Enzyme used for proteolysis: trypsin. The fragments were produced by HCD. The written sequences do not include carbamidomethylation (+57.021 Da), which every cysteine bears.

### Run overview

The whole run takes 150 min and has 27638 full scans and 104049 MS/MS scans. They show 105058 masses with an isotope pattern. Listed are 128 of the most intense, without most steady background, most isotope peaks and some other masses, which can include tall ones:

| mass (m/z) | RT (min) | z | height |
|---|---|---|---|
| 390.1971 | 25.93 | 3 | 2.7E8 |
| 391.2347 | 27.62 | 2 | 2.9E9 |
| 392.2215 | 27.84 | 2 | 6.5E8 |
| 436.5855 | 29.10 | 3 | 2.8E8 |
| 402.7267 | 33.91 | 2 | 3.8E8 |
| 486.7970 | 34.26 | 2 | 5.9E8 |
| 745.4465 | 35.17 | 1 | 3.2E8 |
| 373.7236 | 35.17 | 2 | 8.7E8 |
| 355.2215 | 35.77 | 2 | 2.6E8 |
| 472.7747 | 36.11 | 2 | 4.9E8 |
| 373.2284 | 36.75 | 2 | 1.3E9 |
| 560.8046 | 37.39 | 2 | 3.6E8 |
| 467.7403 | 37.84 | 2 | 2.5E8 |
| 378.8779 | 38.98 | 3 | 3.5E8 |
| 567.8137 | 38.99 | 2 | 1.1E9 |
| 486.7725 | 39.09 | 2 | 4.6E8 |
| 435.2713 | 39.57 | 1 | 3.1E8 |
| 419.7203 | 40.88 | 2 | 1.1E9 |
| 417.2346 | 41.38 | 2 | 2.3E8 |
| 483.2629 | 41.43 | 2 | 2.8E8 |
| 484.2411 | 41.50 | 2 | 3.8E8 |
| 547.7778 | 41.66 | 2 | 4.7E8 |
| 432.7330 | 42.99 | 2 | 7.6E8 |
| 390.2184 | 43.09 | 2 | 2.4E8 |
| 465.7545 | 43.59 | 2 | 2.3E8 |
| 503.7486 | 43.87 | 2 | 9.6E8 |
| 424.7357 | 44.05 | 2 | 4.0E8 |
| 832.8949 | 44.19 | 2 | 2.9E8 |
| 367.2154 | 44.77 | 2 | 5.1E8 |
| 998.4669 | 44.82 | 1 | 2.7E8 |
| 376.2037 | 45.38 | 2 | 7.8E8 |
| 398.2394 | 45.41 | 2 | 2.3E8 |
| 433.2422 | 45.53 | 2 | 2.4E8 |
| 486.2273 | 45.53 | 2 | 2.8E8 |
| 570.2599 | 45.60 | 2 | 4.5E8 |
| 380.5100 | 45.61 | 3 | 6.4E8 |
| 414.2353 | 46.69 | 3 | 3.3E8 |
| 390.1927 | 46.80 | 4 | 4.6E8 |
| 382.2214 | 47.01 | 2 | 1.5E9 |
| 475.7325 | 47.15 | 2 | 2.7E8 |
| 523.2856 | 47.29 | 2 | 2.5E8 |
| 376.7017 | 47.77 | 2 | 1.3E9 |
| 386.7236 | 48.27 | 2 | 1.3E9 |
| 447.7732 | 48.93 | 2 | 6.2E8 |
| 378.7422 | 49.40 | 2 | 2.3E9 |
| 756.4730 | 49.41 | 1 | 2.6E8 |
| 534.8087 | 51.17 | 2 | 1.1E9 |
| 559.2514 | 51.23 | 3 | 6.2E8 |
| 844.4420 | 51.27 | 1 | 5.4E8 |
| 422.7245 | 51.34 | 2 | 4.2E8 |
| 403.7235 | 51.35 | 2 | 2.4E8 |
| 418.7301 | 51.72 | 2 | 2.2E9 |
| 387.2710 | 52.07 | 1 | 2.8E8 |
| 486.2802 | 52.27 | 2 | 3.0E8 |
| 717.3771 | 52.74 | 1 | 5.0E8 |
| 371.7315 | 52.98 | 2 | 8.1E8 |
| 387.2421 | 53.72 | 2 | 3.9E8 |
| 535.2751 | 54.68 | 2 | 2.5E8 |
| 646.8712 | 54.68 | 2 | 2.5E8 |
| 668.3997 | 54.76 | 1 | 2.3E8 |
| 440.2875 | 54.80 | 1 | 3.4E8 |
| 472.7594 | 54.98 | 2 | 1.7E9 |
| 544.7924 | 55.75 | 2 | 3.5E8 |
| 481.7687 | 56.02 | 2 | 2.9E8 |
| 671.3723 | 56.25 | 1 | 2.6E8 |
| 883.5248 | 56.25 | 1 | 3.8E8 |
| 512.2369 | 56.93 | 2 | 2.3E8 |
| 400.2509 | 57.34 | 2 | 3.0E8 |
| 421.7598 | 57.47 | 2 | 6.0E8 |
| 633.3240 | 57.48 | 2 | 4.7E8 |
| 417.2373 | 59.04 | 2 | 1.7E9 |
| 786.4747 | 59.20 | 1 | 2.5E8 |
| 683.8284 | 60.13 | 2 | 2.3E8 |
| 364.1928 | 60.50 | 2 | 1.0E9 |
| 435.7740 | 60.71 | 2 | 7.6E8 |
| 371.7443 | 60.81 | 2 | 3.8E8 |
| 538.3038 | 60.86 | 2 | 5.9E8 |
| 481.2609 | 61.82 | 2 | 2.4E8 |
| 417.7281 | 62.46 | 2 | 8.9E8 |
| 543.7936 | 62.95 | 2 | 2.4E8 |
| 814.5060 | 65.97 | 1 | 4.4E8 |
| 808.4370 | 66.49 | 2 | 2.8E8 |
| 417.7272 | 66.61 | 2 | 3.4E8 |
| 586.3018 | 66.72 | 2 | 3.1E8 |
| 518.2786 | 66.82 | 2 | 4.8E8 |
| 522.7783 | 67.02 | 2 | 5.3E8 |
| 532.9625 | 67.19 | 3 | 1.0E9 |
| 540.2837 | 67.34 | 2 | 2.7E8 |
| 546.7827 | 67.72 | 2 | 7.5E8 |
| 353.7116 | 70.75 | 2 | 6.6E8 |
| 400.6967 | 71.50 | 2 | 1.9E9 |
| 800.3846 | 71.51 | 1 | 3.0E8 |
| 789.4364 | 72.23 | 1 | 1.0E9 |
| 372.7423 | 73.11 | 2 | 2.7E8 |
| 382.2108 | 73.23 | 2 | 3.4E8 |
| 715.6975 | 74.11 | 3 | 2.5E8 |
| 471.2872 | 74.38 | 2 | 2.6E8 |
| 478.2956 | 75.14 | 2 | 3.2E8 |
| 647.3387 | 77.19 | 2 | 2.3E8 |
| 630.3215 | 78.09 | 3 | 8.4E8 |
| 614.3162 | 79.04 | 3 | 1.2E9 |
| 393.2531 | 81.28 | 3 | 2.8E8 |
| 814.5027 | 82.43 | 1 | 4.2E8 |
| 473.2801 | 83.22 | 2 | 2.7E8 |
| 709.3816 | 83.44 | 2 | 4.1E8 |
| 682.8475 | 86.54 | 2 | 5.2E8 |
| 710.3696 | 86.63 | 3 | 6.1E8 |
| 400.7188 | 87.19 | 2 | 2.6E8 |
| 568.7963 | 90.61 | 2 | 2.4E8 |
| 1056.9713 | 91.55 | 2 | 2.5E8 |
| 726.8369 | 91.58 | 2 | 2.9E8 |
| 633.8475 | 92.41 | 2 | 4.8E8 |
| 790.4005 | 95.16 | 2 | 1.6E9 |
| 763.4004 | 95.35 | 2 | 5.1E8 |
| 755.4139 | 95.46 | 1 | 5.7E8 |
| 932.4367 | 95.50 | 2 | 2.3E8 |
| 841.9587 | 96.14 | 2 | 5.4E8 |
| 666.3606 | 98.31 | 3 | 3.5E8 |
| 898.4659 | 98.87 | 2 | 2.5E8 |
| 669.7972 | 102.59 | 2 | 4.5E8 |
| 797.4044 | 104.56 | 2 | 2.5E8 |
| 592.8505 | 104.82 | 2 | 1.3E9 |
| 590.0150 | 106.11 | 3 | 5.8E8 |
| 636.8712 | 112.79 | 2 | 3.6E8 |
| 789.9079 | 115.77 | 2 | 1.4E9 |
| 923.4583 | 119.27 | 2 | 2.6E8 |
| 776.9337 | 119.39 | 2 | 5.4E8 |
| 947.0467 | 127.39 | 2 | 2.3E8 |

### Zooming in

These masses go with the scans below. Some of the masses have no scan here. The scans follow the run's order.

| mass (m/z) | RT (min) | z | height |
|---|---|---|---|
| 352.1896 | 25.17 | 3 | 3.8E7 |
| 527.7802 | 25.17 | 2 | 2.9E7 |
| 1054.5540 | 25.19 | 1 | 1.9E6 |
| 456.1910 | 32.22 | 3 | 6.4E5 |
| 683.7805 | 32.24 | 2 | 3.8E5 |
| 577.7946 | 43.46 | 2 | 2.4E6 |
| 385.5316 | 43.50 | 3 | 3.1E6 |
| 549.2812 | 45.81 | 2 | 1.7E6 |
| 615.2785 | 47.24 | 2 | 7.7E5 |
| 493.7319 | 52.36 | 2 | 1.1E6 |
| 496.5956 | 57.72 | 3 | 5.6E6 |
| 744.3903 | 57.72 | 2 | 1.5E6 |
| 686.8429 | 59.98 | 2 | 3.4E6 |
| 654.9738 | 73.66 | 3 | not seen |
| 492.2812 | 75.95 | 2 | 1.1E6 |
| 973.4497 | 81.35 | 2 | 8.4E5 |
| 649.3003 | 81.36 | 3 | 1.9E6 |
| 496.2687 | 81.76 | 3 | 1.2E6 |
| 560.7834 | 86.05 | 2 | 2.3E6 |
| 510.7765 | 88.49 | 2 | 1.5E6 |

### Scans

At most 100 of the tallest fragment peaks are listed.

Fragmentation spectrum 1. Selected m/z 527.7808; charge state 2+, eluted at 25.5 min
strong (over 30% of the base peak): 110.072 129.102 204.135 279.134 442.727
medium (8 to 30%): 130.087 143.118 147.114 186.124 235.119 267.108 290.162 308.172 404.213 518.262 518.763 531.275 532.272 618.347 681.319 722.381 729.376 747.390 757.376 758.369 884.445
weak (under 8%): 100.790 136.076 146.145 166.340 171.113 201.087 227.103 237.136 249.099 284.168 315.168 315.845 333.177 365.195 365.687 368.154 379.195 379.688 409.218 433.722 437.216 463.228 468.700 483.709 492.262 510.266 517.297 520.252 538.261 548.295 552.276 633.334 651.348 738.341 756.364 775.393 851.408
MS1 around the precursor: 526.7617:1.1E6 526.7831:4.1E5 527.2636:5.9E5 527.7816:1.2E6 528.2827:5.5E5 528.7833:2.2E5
Best match: AVHETIAEGK (confident, 99%)
Peak assignments:
110.07 imm(H)
129.10 y1-H2O
130.09 y1-NH3
143.12 a2
147.11 y1
171.11 b2
186.12 y2-H2O
201.09 int. AE
204.14 y2
237.14 int. VH
249.10 int. HE-H2O
267.11 int. HE
290.16 b3-H2O
308.17 b3
315.17 y3-H2O
333.18 y3
365.20 y7-H2O^2+
365.69 y7-NH3^2+
368.15 int. HET
404.21 y4
409.22 a4
433.72 y8-H2O^2+
437.22 b4
442.73 y8^2+
492.26 y9^2+
510.27 a5
517.30 y5
520.25 b5-H2O
538.26 b5
618.35 y6
633.33 b6-H2O
651.35 b6
722.38 b7
729.38 y7-H2O
747.39 y7
884.45 y8

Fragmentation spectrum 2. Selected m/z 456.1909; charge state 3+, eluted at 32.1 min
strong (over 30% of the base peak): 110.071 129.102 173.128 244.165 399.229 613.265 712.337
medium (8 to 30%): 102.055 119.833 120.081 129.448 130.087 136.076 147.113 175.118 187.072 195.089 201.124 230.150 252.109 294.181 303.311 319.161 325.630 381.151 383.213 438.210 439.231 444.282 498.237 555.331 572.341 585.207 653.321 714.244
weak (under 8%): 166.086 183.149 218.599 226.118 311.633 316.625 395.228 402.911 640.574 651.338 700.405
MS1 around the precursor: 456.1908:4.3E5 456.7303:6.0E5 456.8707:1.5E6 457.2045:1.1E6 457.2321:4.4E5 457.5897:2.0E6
Best match: NHEM[Oxidation]GEEETKF (confident, 99%)
Peak assignments:
102.06 imm(E)
110.07 imm(H)
120.08 imm(F)
166.09 y1
252.11 b2
294.18 y2
381.15 b3
395.23 y3
585.21 b5
714.24 b6

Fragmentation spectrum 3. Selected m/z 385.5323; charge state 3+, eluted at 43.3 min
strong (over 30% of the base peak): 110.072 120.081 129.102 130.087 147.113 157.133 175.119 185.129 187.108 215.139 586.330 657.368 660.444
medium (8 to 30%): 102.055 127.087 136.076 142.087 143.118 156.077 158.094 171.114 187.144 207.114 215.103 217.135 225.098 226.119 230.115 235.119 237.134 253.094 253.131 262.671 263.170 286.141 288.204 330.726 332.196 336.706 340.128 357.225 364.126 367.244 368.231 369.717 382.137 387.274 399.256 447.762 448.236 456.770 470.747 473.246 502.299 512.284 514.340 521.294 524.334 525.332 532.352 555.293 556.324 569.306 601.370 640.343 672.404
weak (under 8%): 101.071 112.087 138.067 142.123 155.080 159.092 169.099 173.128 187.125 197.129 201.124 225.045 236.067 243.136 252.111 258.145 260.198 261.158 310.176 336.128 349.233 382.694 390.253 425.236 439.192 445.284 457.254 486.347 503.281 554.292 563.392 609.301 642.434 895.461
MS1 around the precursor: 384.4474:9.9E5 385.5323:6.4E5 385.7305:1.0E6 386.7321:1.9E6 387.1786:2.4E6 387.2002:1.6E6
Best match: DVSDHVGLANK (confident, 99%)
Peak assignments:
110.07 imm(H)
129.10 y1-H2O
130.09 y1-NH3
147.11 y1
187.11 a2
215.10 b2
243.14 y5-NH3^2+
261.16 y2
332.20 y3
369.72 y7^2+
445.28 y4
470.75 y9^2+
502.30 y5
601.37 y6

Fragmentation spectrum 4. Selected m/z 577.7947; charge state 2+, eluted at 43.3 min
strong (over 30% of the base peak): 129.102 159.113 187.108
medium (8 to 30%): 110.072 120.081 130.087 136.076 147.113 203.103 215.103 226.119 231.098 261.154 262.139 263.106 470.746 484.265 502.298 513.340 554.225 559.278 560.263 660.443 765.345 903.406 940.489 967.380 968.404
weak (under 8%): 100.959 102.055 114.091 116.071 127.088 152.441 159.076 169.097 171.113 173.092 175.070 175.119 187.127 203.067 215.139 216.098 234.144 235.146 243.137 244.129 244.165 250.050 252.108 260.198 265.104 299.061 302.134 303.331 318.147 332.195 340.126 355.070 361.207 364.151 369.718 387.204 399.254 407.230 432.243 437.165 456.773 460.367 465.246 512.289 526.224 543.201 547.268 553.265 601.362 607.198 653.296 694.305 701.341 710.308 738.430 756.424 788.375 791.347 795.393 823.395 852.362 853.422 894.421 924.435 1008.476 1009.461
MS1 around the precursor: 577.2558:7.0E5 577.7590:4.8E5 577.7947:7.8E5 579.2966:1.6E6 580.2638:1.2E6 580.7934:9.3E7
The same neutral mass as scan 3, at another charge and at about the same time. The peaks in common include scan 3's b2, y1, y2, y3, y5, y6, y7^2+ and y9^2+.
Best match: DVSDHVGLANK (confident, 99%)
Peak assignments:
110.07 imm(H)
129.10 y1-H2O
130.09 y1-NH3
147.11 y1
187.11 a2
215.10 b2
243.14 y5-NH3^2+
244.13 y2-NH3
261.15 y2
302.13 b3
318.15 b6-H2O^2+
332.20 y3
340.13 int. SDH
361.21 y7-NH3^2+
369.72 y7^2+
470.75 y9^2+
502.30 y5
526.22 a5
554.23 b5
601.36 y6
653.30 b6
710.31 b7
738.43 y7
823.40 b8
894.42 b9
940.49 y9
1008.48 b10

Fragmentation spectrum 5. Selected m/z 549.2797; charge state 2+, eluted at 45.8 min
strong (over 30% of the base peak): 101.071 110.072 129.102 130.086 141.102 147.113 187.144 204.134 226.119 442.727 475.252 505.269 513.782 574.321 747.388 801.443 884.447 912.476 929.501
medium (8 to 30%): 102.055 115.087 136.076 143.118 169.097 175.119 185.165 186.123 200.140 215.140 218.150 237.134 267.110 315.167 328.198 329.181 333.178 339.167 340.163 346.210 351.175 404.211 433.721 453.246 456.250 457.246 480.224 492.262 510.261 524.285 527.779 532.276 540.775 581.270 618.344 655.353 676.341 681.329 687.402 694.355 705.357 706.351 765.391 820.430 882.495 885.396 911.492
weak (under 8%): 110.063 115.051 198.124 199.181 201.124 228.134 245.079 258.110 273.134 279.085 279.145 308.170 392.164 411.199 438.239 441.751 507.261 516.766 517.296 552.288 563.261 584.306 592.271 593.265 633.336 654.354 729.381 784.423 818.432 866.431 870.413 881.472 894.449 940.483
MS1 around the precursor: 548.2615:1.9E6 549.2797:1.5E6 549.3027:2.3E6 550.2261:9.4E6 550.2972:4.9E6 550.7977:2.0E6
Compared with scan 1, the neutral mass is about 43.00 Da heavier. Recurring here: scan 1's y3, y4, y5, y6, y7, y8, y8^2+ and y9^2+. Moved by the same mass: scan 1's b3 to 351.18, b4 to 480.22, b5 to 581.27, b6 to 694.36, b7 to 765.39.
Best match: [Carbamyl]-AVHETIAEGK (fairly confident, 90%)
Peak assignments:
102.06 imm(E)
110.07 imm(H)
115.05 b1
129.10 y1-H2O
130.09 y1-NH3
147.11 y1
186.12 a2
204.13 y2
258.11 int. AEG
315.17 y3-H2O
333.18 y3
351.18 b3
404.21 y4
433.72 y8-H2O^2+
442.73 y8^2+
480.22 b4
492.26 y9^2+
517.30 y5
540.78 precursor-NH3^2+
563.26 b5-H2O
581.27 b5
618.34 y6
676.34 b6-H2O
694.36 b6
729.38 y7-H2O
747.39 y7
765.39 b7
866.43 y8-H2O
884.45 y8

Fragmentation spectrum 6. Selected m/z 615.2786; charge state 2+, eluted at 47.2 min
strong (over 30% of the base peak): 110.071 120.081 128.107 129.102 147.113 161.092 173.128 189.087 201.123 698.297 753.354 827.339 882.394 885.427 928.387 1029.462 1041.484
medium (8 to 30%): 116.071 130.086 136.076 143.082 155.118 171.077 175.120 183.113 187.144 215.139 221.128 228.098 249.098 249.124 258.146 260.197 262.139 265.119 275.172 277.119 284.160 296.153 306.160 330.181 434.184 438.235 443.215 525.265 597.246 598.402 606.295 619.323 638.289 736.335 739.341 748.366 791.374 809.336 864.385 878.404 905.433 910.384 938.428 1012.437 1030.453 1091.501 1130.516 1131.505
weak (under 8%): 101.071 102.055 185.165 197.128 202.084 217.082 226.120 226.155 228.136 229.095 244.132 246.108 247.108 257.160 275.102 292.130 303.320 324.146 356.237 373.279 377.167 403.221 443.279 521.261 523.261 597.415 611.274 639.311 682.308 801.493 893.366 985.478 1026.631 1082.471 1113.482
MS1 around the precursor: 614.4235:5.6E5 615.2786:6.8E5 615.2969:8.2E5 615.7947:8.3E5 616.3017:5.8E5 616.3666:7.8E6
Best match: TSITETYGDDK (confident, 99%)
Peak assignments:
102.06 imm(E)
129.10 y1-H2O
130.09 y1-NH3
136.08 imm(Y)
147.11 y1
161.09 a2
171.08 b2-H2O
189.09 b2
244.13 y2-H2O
262.14 y2
284.16 b3-H2O
377.17 y3
403.22 b4
434.18 y4
597.25 y5
698.30 y6
809.34 y7-H2O
827.34 y7
910.38 y8-H2O
928.39 y8
1041.48 y9

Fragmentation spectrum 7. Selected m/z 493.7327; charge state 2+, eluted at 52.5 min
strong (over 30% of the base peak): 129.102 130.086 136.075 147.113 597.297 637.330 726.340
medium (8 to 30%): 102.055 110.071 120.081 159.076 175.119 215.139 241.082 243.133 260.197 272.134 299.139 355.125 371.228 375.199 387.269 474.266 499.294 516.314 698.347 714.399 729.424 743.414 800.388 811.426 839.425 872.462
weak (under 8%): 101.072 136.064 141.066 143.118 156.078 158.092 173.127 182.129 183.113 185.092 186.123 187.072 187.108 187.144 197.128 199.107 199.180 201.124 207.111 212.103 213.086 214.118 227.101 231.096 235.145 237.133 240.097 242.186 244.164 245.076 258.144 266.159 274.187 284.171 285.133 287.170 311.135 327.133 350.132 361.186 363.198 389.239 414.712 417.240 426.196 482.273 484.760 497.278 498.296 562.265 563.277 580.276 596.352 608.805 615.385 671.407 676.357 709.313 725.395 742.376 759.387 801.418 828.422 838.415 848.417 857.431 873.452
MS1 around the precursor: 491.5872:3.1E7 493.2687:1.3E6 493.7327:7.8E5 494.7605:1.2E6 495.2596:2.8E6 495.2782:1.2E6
Best match: DAYYVAER (tentative, 60%)
Peak assignments:
102.06 imm(E)
136.08 imm(Y)
158.09 y1-NH3
159.08 a2
175.12 y1
187.07 b2
350.13 b3
375.20 y3
474.27 y4
637.33 y5
800.39 y6
Apparently also in the isolation window: RDPLDEIK, 2+, precursor 493.27. Ions: y1 147.11, y2 260.20, b2 272.13, y3 389.24, b4 482.27, b5 597.30, y6 714.40, b6 726.34, b7 839.43

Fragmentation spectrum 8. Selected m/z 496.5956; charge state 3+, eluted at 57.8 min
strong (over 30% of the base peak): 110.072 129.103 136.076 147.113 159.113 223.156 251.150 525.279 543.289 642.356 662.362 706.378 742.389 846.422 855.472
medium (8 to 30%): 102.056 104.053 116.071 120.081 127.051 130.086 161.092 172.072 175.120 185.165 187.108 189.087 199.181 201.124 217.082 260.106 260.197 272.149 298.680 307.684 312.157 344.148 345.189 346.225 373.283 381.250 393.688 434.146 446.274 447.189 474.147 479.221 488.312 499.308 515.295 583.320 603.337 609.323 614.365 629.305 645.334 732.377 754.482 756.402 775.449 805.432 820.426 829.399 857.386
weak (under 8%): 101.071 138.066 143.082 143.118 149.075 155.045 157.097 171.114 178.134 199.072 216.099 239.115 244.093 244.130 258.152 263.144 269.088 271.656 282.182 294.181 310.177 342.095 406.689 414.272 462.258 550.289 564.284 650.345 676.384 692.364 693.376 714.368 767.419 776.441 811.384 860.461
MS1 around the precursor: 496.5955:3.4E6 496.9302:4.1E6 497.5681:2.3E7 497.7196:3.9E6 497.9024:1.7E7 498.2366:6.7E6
Best match: STRPTVNEDDLLK (confident, 99%)
Peak assignments:
102.06 imm(E)
129.10 y1-H2O
130.09 y1-NH3
147.11 y1
161.09 a2
189.09 b2
260.20 y2
263.14 b5-H2O^2+
272.15 b5^2+
344.15 int. DDL
345.19 b3
373.28 y3
474.15 int. NEDD
488.31 y4
515.30 a5
525.28 b5-H2O
543.29 b5
603.34 y5
614.37 a6
642.36 b6
650.35 y11^2+
692.36 y12-NH3^2+
714.37 y6-H2O
732.38 y6
756.40 b7
829.40 y7-NH3
846.42 y7

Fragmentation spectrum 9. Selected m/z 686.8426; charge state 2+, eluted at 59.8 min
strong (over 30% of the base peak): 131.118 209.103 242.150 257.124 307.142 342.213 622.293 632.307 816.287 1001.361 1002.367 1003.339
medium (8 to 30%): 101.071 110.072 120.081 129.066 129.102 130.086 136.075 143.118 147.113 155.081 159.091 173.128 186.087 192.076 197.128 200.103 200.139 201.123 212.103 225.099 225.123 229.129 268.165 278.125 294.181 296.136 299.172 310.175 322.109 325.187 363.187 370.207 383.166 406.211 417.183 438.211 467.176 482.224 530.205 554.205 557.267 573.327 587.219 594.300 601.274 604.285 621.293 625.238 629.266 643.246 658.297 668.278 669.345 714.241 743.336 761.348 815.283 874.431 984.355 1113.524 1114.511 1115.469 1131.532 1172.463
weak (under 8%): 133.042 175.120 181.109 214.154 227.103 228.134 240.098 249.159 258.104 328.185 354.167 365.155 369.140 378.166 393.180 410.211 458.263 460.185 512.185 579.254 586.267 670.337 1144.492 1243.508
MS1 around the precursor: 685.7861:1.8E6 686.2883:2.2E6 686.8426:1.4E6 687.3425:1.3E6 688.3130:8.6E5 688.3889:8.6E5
Best match: LQQELEPEVCK (confident, 99%)
Peak assignments:
101.07 imm(Q)
129.10 y1-H2O
130.09 y1-NH3
133.04 imm(C(cam))
147.11 y1
214.15 a2
225.12 b2-NH3
242.15 b2
307.14 y2
342.21 a3
370.21 b3
406.21 y3
482.22 b4-NH3
557.27 y9-H2O^2+
621.29 y10-H2O^2+
632.31 y5
743.34 y6-H2O
761.35 y6
874.43 y7
1113.52 y9-H2O
1114.51 y9-NH3
1131.53 y9

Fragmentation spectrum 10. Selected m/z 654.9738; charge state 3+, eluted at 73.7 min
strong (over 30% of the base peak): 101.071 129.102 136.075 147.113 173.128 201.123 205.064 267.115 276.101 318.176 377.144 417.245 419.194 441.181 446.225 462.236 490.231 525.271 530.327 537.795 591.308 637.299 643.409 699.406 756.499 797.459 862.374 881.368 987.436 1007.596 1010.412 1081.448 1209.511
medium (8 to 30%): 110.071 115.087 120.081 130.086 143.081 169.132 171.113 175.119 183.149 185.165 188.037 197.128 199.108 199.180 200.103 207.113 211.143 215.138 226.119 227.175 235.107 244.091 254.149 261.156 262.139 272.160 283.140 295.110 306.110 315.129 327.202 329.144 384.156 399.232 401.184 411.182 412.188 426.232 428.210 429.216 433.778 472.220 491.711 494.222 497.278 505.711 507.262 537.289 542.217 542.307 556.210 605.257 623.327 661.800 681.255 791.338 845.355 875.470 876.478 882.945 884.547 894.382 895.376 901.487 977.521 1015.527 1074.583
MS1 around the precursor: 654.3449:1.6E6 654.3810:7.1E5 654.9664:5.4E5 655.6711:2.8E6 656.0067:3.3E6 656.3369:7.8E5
Best match: AALNHFAM[Oxidation]DIASEEPSDK via the M+1 peak (fairly confident, 90%)
Peak assignments:
110.07 imm(H)
115.09 a2
120.08 imm(F)
129.10 y1-H2O
130.09 y1-NH3
143.08 b2
147.11 y1
262.14 y2
428.21 y4-H2O
446.23 y4
490.23 b5-NH3
494.22 b9^2+
507.26 b5
637.30 b6-NH3
791.34 y7
845.36 y8-NH3
862.37 y8
987.44 b9

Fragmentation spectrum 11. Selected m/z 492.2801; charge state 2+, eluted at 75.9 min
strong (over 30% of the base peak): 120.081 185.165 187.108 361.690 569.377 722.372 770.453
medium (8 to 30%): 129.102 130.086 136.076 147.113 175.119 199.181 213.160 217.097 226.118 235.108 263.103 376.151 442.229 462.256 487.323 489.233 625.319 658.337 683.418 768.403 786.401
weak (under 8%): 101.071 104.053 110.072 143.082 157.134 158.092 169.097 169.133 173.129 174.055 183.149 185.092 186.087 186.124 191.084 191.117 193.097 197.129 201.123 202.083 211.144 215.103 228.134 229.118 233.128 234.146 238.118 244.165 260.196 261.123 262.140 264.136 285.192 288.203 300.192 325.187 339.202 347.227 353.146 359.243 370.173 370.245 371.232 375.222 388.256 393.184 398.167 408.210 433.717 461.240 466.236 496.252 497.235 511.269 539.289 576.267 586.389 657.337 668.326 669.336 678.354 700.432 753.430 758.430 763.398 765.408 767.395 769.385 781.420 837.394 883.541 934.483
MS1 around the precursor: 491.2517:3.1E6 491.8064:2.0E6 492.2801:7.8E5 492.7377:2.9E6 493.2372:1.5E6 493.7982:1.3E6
Best match: [Gln->pyro-Glu]-QTANVVQLK (fairly confident, 90%)
Peak assignments:
101.07 imm(Q)
129.10 y1-H2O
130.09 y1-NH3
147.11 y1
185.09 a2
244.17 y4^2+
260.20 y2
370.17 a4
370.25 y3-H2O
371.23 y3-NH3
388.26 y3
398.17 b4
487.32 y4
497.24 b5
586.39 y5
683.42 y6-NH3
700.43 y6

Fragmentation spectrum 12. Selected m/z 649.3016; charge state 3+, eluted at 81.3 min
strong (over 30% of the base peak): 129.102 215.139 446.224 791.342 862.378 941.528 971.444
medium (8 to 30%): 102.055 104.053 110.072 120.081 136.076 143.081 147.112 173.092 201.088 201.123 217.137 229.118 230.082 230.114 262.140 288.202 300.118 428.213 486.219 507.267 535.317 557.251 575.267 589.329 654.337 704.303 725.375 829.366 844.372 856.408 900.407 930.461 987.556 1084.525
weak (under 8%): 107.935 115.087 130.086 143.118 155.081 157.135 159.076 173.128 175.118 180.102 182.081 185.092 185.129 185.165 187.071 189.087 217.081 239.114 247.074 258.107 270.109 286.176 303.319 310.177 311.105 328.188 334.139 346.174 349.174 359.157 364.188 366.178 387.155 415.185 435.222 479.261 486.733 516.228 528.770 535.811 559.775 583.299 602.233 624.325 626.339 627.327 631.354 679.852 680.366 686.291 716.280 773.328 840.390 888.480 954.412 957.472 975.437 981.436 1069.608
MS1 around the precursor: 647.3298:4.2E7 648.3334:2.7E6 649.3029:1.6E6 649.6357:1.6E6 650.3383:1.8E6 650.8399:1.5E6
Best match: AALNHFAMDIASEEPSDK (confident, 99%)
Peak assignments:
102.06 imm(E)
104.05 imm(M)
110.07 imm(H)
115.09 a2
120.08 imm(F)
129.10 y1-H2O
130.09 y1-NH3
143.08 b2
147.11 y1
157.14 int. AL-CO
159.08 int. AS
185.09 int. PS
185.13 int. AL
189.09 int. SE-CO
201.12 int. DI-CO
217.08 int. SE
229.12 int. DI
247.07 int. MD
262.14 y2
300.12 int. PSD
349.17 y3
428.21 y4-H2O
446.22 y4
486.22 b9^2+
507.27 b5
557.25 y5-H2O
575.27 y5
626.34 a6
654.34 b6
686.29 y6-H2O
704.30 y6
725.38 b7
773.33 y7-H2O
791.34 y7
844.37 y8-H2O
856.41 b8
862.38 y8
900.41 b17^2+
954.41 b9-NH3
971.44 b9
1084.53 b10

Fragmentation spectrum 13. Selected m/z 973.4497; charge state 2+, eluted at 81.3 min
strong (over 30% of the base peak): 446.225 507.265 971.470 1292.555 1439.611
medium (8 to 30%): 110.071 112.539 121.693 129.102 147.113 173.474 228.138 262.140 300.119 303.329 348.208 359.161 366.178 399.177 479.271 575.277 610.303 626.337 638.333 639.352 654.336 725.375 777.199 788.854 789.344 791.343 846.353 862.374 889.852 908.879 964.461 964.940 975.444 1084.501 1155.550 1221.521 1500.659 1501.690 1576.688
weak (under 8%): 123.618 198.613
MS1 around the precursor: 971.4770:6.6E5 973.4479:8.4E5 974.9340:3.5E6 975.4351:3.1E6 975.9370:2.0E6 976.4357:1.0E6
Same neutral mass as scan 12, at another charge and at about the same time. Recurring here: scan 12's b6, b7, y1, y2, y4, y5, y7 and y8.
Best match: AALNHFAMDIASEEPSDK (confident, 99%)
Peak assignments:
110.07 imm(H)
129.10 y1-H2O
147.11 y1
262.14 y2
300.12 int. PSD
399.18 int. NHF
446.23 y4
479.27 a5
507.27 b5
575.28 y5
626.34 a6
654.34 b6
725.38 b7
788.85 y14^2+
791.34 y7
862.37 y8
964.46 precursor-H2O^2+
964.94 precursor-NH3^2+
975.44 y9
1155.55 b11
1221.52 y11
1292.56 y12
1439.61 y13
1500.66 b14
1576.69 y14

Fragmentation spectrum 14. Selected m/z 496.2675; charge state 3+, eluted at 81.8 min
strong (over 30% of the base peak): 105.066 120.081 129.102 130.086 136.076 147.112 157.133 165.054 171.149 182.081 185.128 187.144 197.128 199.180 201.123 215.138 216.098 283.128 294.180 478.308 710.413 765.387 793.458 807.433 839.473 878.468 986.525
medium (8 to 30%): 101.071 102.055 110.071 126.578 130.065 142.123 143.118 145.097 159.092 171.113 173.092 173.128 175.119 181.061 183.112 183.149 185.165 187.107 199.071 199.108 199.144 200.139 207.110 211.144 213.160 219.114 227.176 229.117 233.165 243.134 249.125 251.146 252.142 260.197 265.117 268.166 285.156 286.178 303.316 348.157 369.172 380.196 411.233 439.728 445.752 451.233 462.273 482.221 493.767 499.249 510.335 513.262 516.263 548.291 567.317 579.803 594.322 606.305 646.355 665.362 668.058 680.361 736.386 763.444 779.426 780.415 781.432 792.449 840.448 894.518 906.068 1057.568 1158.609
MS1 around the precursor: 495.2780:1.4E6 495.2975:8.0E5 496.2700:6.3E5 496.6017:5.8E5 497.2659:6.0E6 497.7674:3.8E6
Best match: SQITAFEAEHLLK (confident, 99%)
Peak assignments:
101.07 imm(Q)
102.06 imm(E)
110.07 imm(H)
120.08 imm(F)
129.10 y1-H2O
130.09 y1-NH3
147.11 y1
187.14 y3^2+
199.07 b2-NH3
216.10 b2
260.20 y2
268.17 int. ITA-H2O
286.18 int. ITA
411.23 y7-H2O^2+
493.77 y8^2+
510.34 y4
579.80 y10^2+
710.41 y6
839.47 y7
986.53 y8
1057.57 y9
1158.61 y10

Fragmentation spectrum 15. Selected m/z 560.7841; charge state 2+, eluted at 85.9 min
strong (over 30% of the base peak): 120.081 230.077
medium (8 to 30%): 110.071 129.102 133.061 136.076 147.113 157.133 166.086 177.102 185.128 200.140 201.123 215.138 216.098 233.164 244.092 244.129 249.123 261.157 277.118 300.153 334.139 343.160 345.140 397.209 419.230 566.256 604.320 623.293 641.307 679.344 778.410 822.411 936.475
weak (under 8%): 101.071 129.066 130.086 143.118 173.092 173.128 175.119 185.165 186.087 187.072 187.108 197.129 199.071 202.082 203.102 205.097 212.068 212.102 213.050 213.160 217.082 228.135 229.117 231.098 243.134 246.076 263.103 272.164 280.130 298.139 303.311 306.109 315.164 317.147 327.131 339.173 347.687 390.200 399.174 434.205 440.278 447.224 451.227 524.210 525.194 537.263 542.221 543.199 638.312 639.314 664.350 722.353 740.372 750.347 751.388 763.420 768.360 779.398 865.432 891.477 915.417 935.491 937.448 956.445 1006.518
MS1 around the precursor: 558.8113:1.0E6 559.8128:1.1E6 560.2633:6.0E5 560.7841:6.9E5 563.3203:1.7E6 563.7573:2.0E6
Best match: DNLVIDW[Trp->Kynurenin]NK (fairly confident, 90%)
Peak assignments:
129.10 y1-H2O
130.09 y1-NH3
147.11 y1
202.08 a2
212.07 b2-H2O
213.05 b2-NH3
230.08 b2
244.13 y2-NH3
261.16 y2
315.16 a3
343.16 b3
434.21 y3-NH3
451.23 y3
566.26 y4
679.34 y5
778.41 y6
891.48 y7
956.45 b8-H2O

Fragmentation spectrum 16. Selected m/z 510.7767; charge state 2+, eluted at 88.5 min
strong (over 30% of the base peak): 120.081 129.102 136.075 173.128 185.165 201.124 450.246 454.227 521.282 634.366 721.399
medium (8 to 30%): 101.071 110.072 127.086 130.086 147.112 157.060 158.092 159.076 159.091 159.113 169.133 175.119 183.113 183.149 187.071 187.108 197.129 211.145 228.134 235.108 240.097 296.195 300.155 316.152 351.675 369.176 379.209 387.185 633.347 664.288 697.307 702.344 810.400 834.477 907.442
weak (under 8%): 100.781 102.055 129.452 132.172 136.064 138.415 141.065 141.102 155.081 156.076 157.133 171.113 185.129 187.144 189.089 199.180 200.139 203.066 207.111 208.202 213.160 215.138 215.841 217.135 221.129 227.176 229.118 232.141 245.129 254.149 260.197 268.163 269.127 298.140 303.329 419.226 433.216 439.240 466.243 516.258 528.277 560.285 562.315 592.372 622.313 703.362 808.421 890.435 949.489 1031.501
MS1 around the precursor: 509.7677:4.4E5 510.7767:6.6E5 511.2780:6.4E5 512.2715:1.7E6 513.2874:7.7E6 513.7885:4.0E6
Best match: ADISLAAFGR (confident, 99%)
Peak assignments:
120.08 imm(F)
158.09 y1-NH3
159.08 a2
175.12 y1
187.07 b2
232.14 y2
298.14 int. DIS-H2O
300.16 b3
316.15 int. DIS
369.18 b4-H2O
379.21 y3
387.19 b4
433.22 y4-NH3
450.25 y4
521.28 y5
634.37 y6
721.40 y7
834.48 y8

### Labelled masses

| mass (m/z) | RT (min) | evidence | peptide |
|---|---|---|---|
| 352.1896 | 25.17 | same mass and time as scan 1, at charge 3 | AVHETIAEGK |
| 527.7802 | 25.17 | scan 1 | AVHETIAEGK |
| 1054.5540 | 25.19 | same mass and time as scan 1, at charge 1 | AVHETIAEGK |
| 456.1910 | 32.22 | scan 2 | NHEM[Oxidation]GEEETKF |
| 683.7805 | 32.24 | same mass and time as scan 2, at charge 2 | NHEM[Oxidation]GEEETKF |
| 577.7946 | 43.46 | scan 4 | DVSDHVGLANK |
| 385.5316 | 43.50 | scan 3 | DVSDHVGLANK |
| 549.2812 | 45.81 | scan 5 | [Carbamyl]-AVHETIAEGK |
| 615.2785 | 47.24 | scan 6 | TSITETYGDDK |
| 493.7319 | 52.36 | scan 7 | DAYYVAER (uncertain) |
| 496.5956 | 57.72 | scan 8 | STRPTVNEDDLLK |
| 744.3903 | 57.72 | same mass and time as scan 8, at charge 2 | STRPTVNEDDLLK |
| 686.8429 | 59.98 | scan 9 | LQQELEPEVCK |
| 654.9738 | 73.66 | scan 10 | AALNHFAM[Oxidation]DIASEEPSDK via the M+1 peak |
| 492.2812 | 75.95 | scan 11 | [Gln->pyro-Glu]-QTANVVQLK |
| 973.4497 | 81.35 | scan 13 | AALNHFAMDIASEEPSDK |
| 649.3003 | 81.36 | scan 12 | AALNHFAMDIASEEPSDK |
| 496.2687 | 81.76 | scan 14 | SQITAFEAEHLLK |
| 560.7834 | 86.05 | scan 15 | DNLVIDW[Trp->Kynurenin]NK |
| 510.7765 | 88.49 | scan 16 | ADISLAAFGR |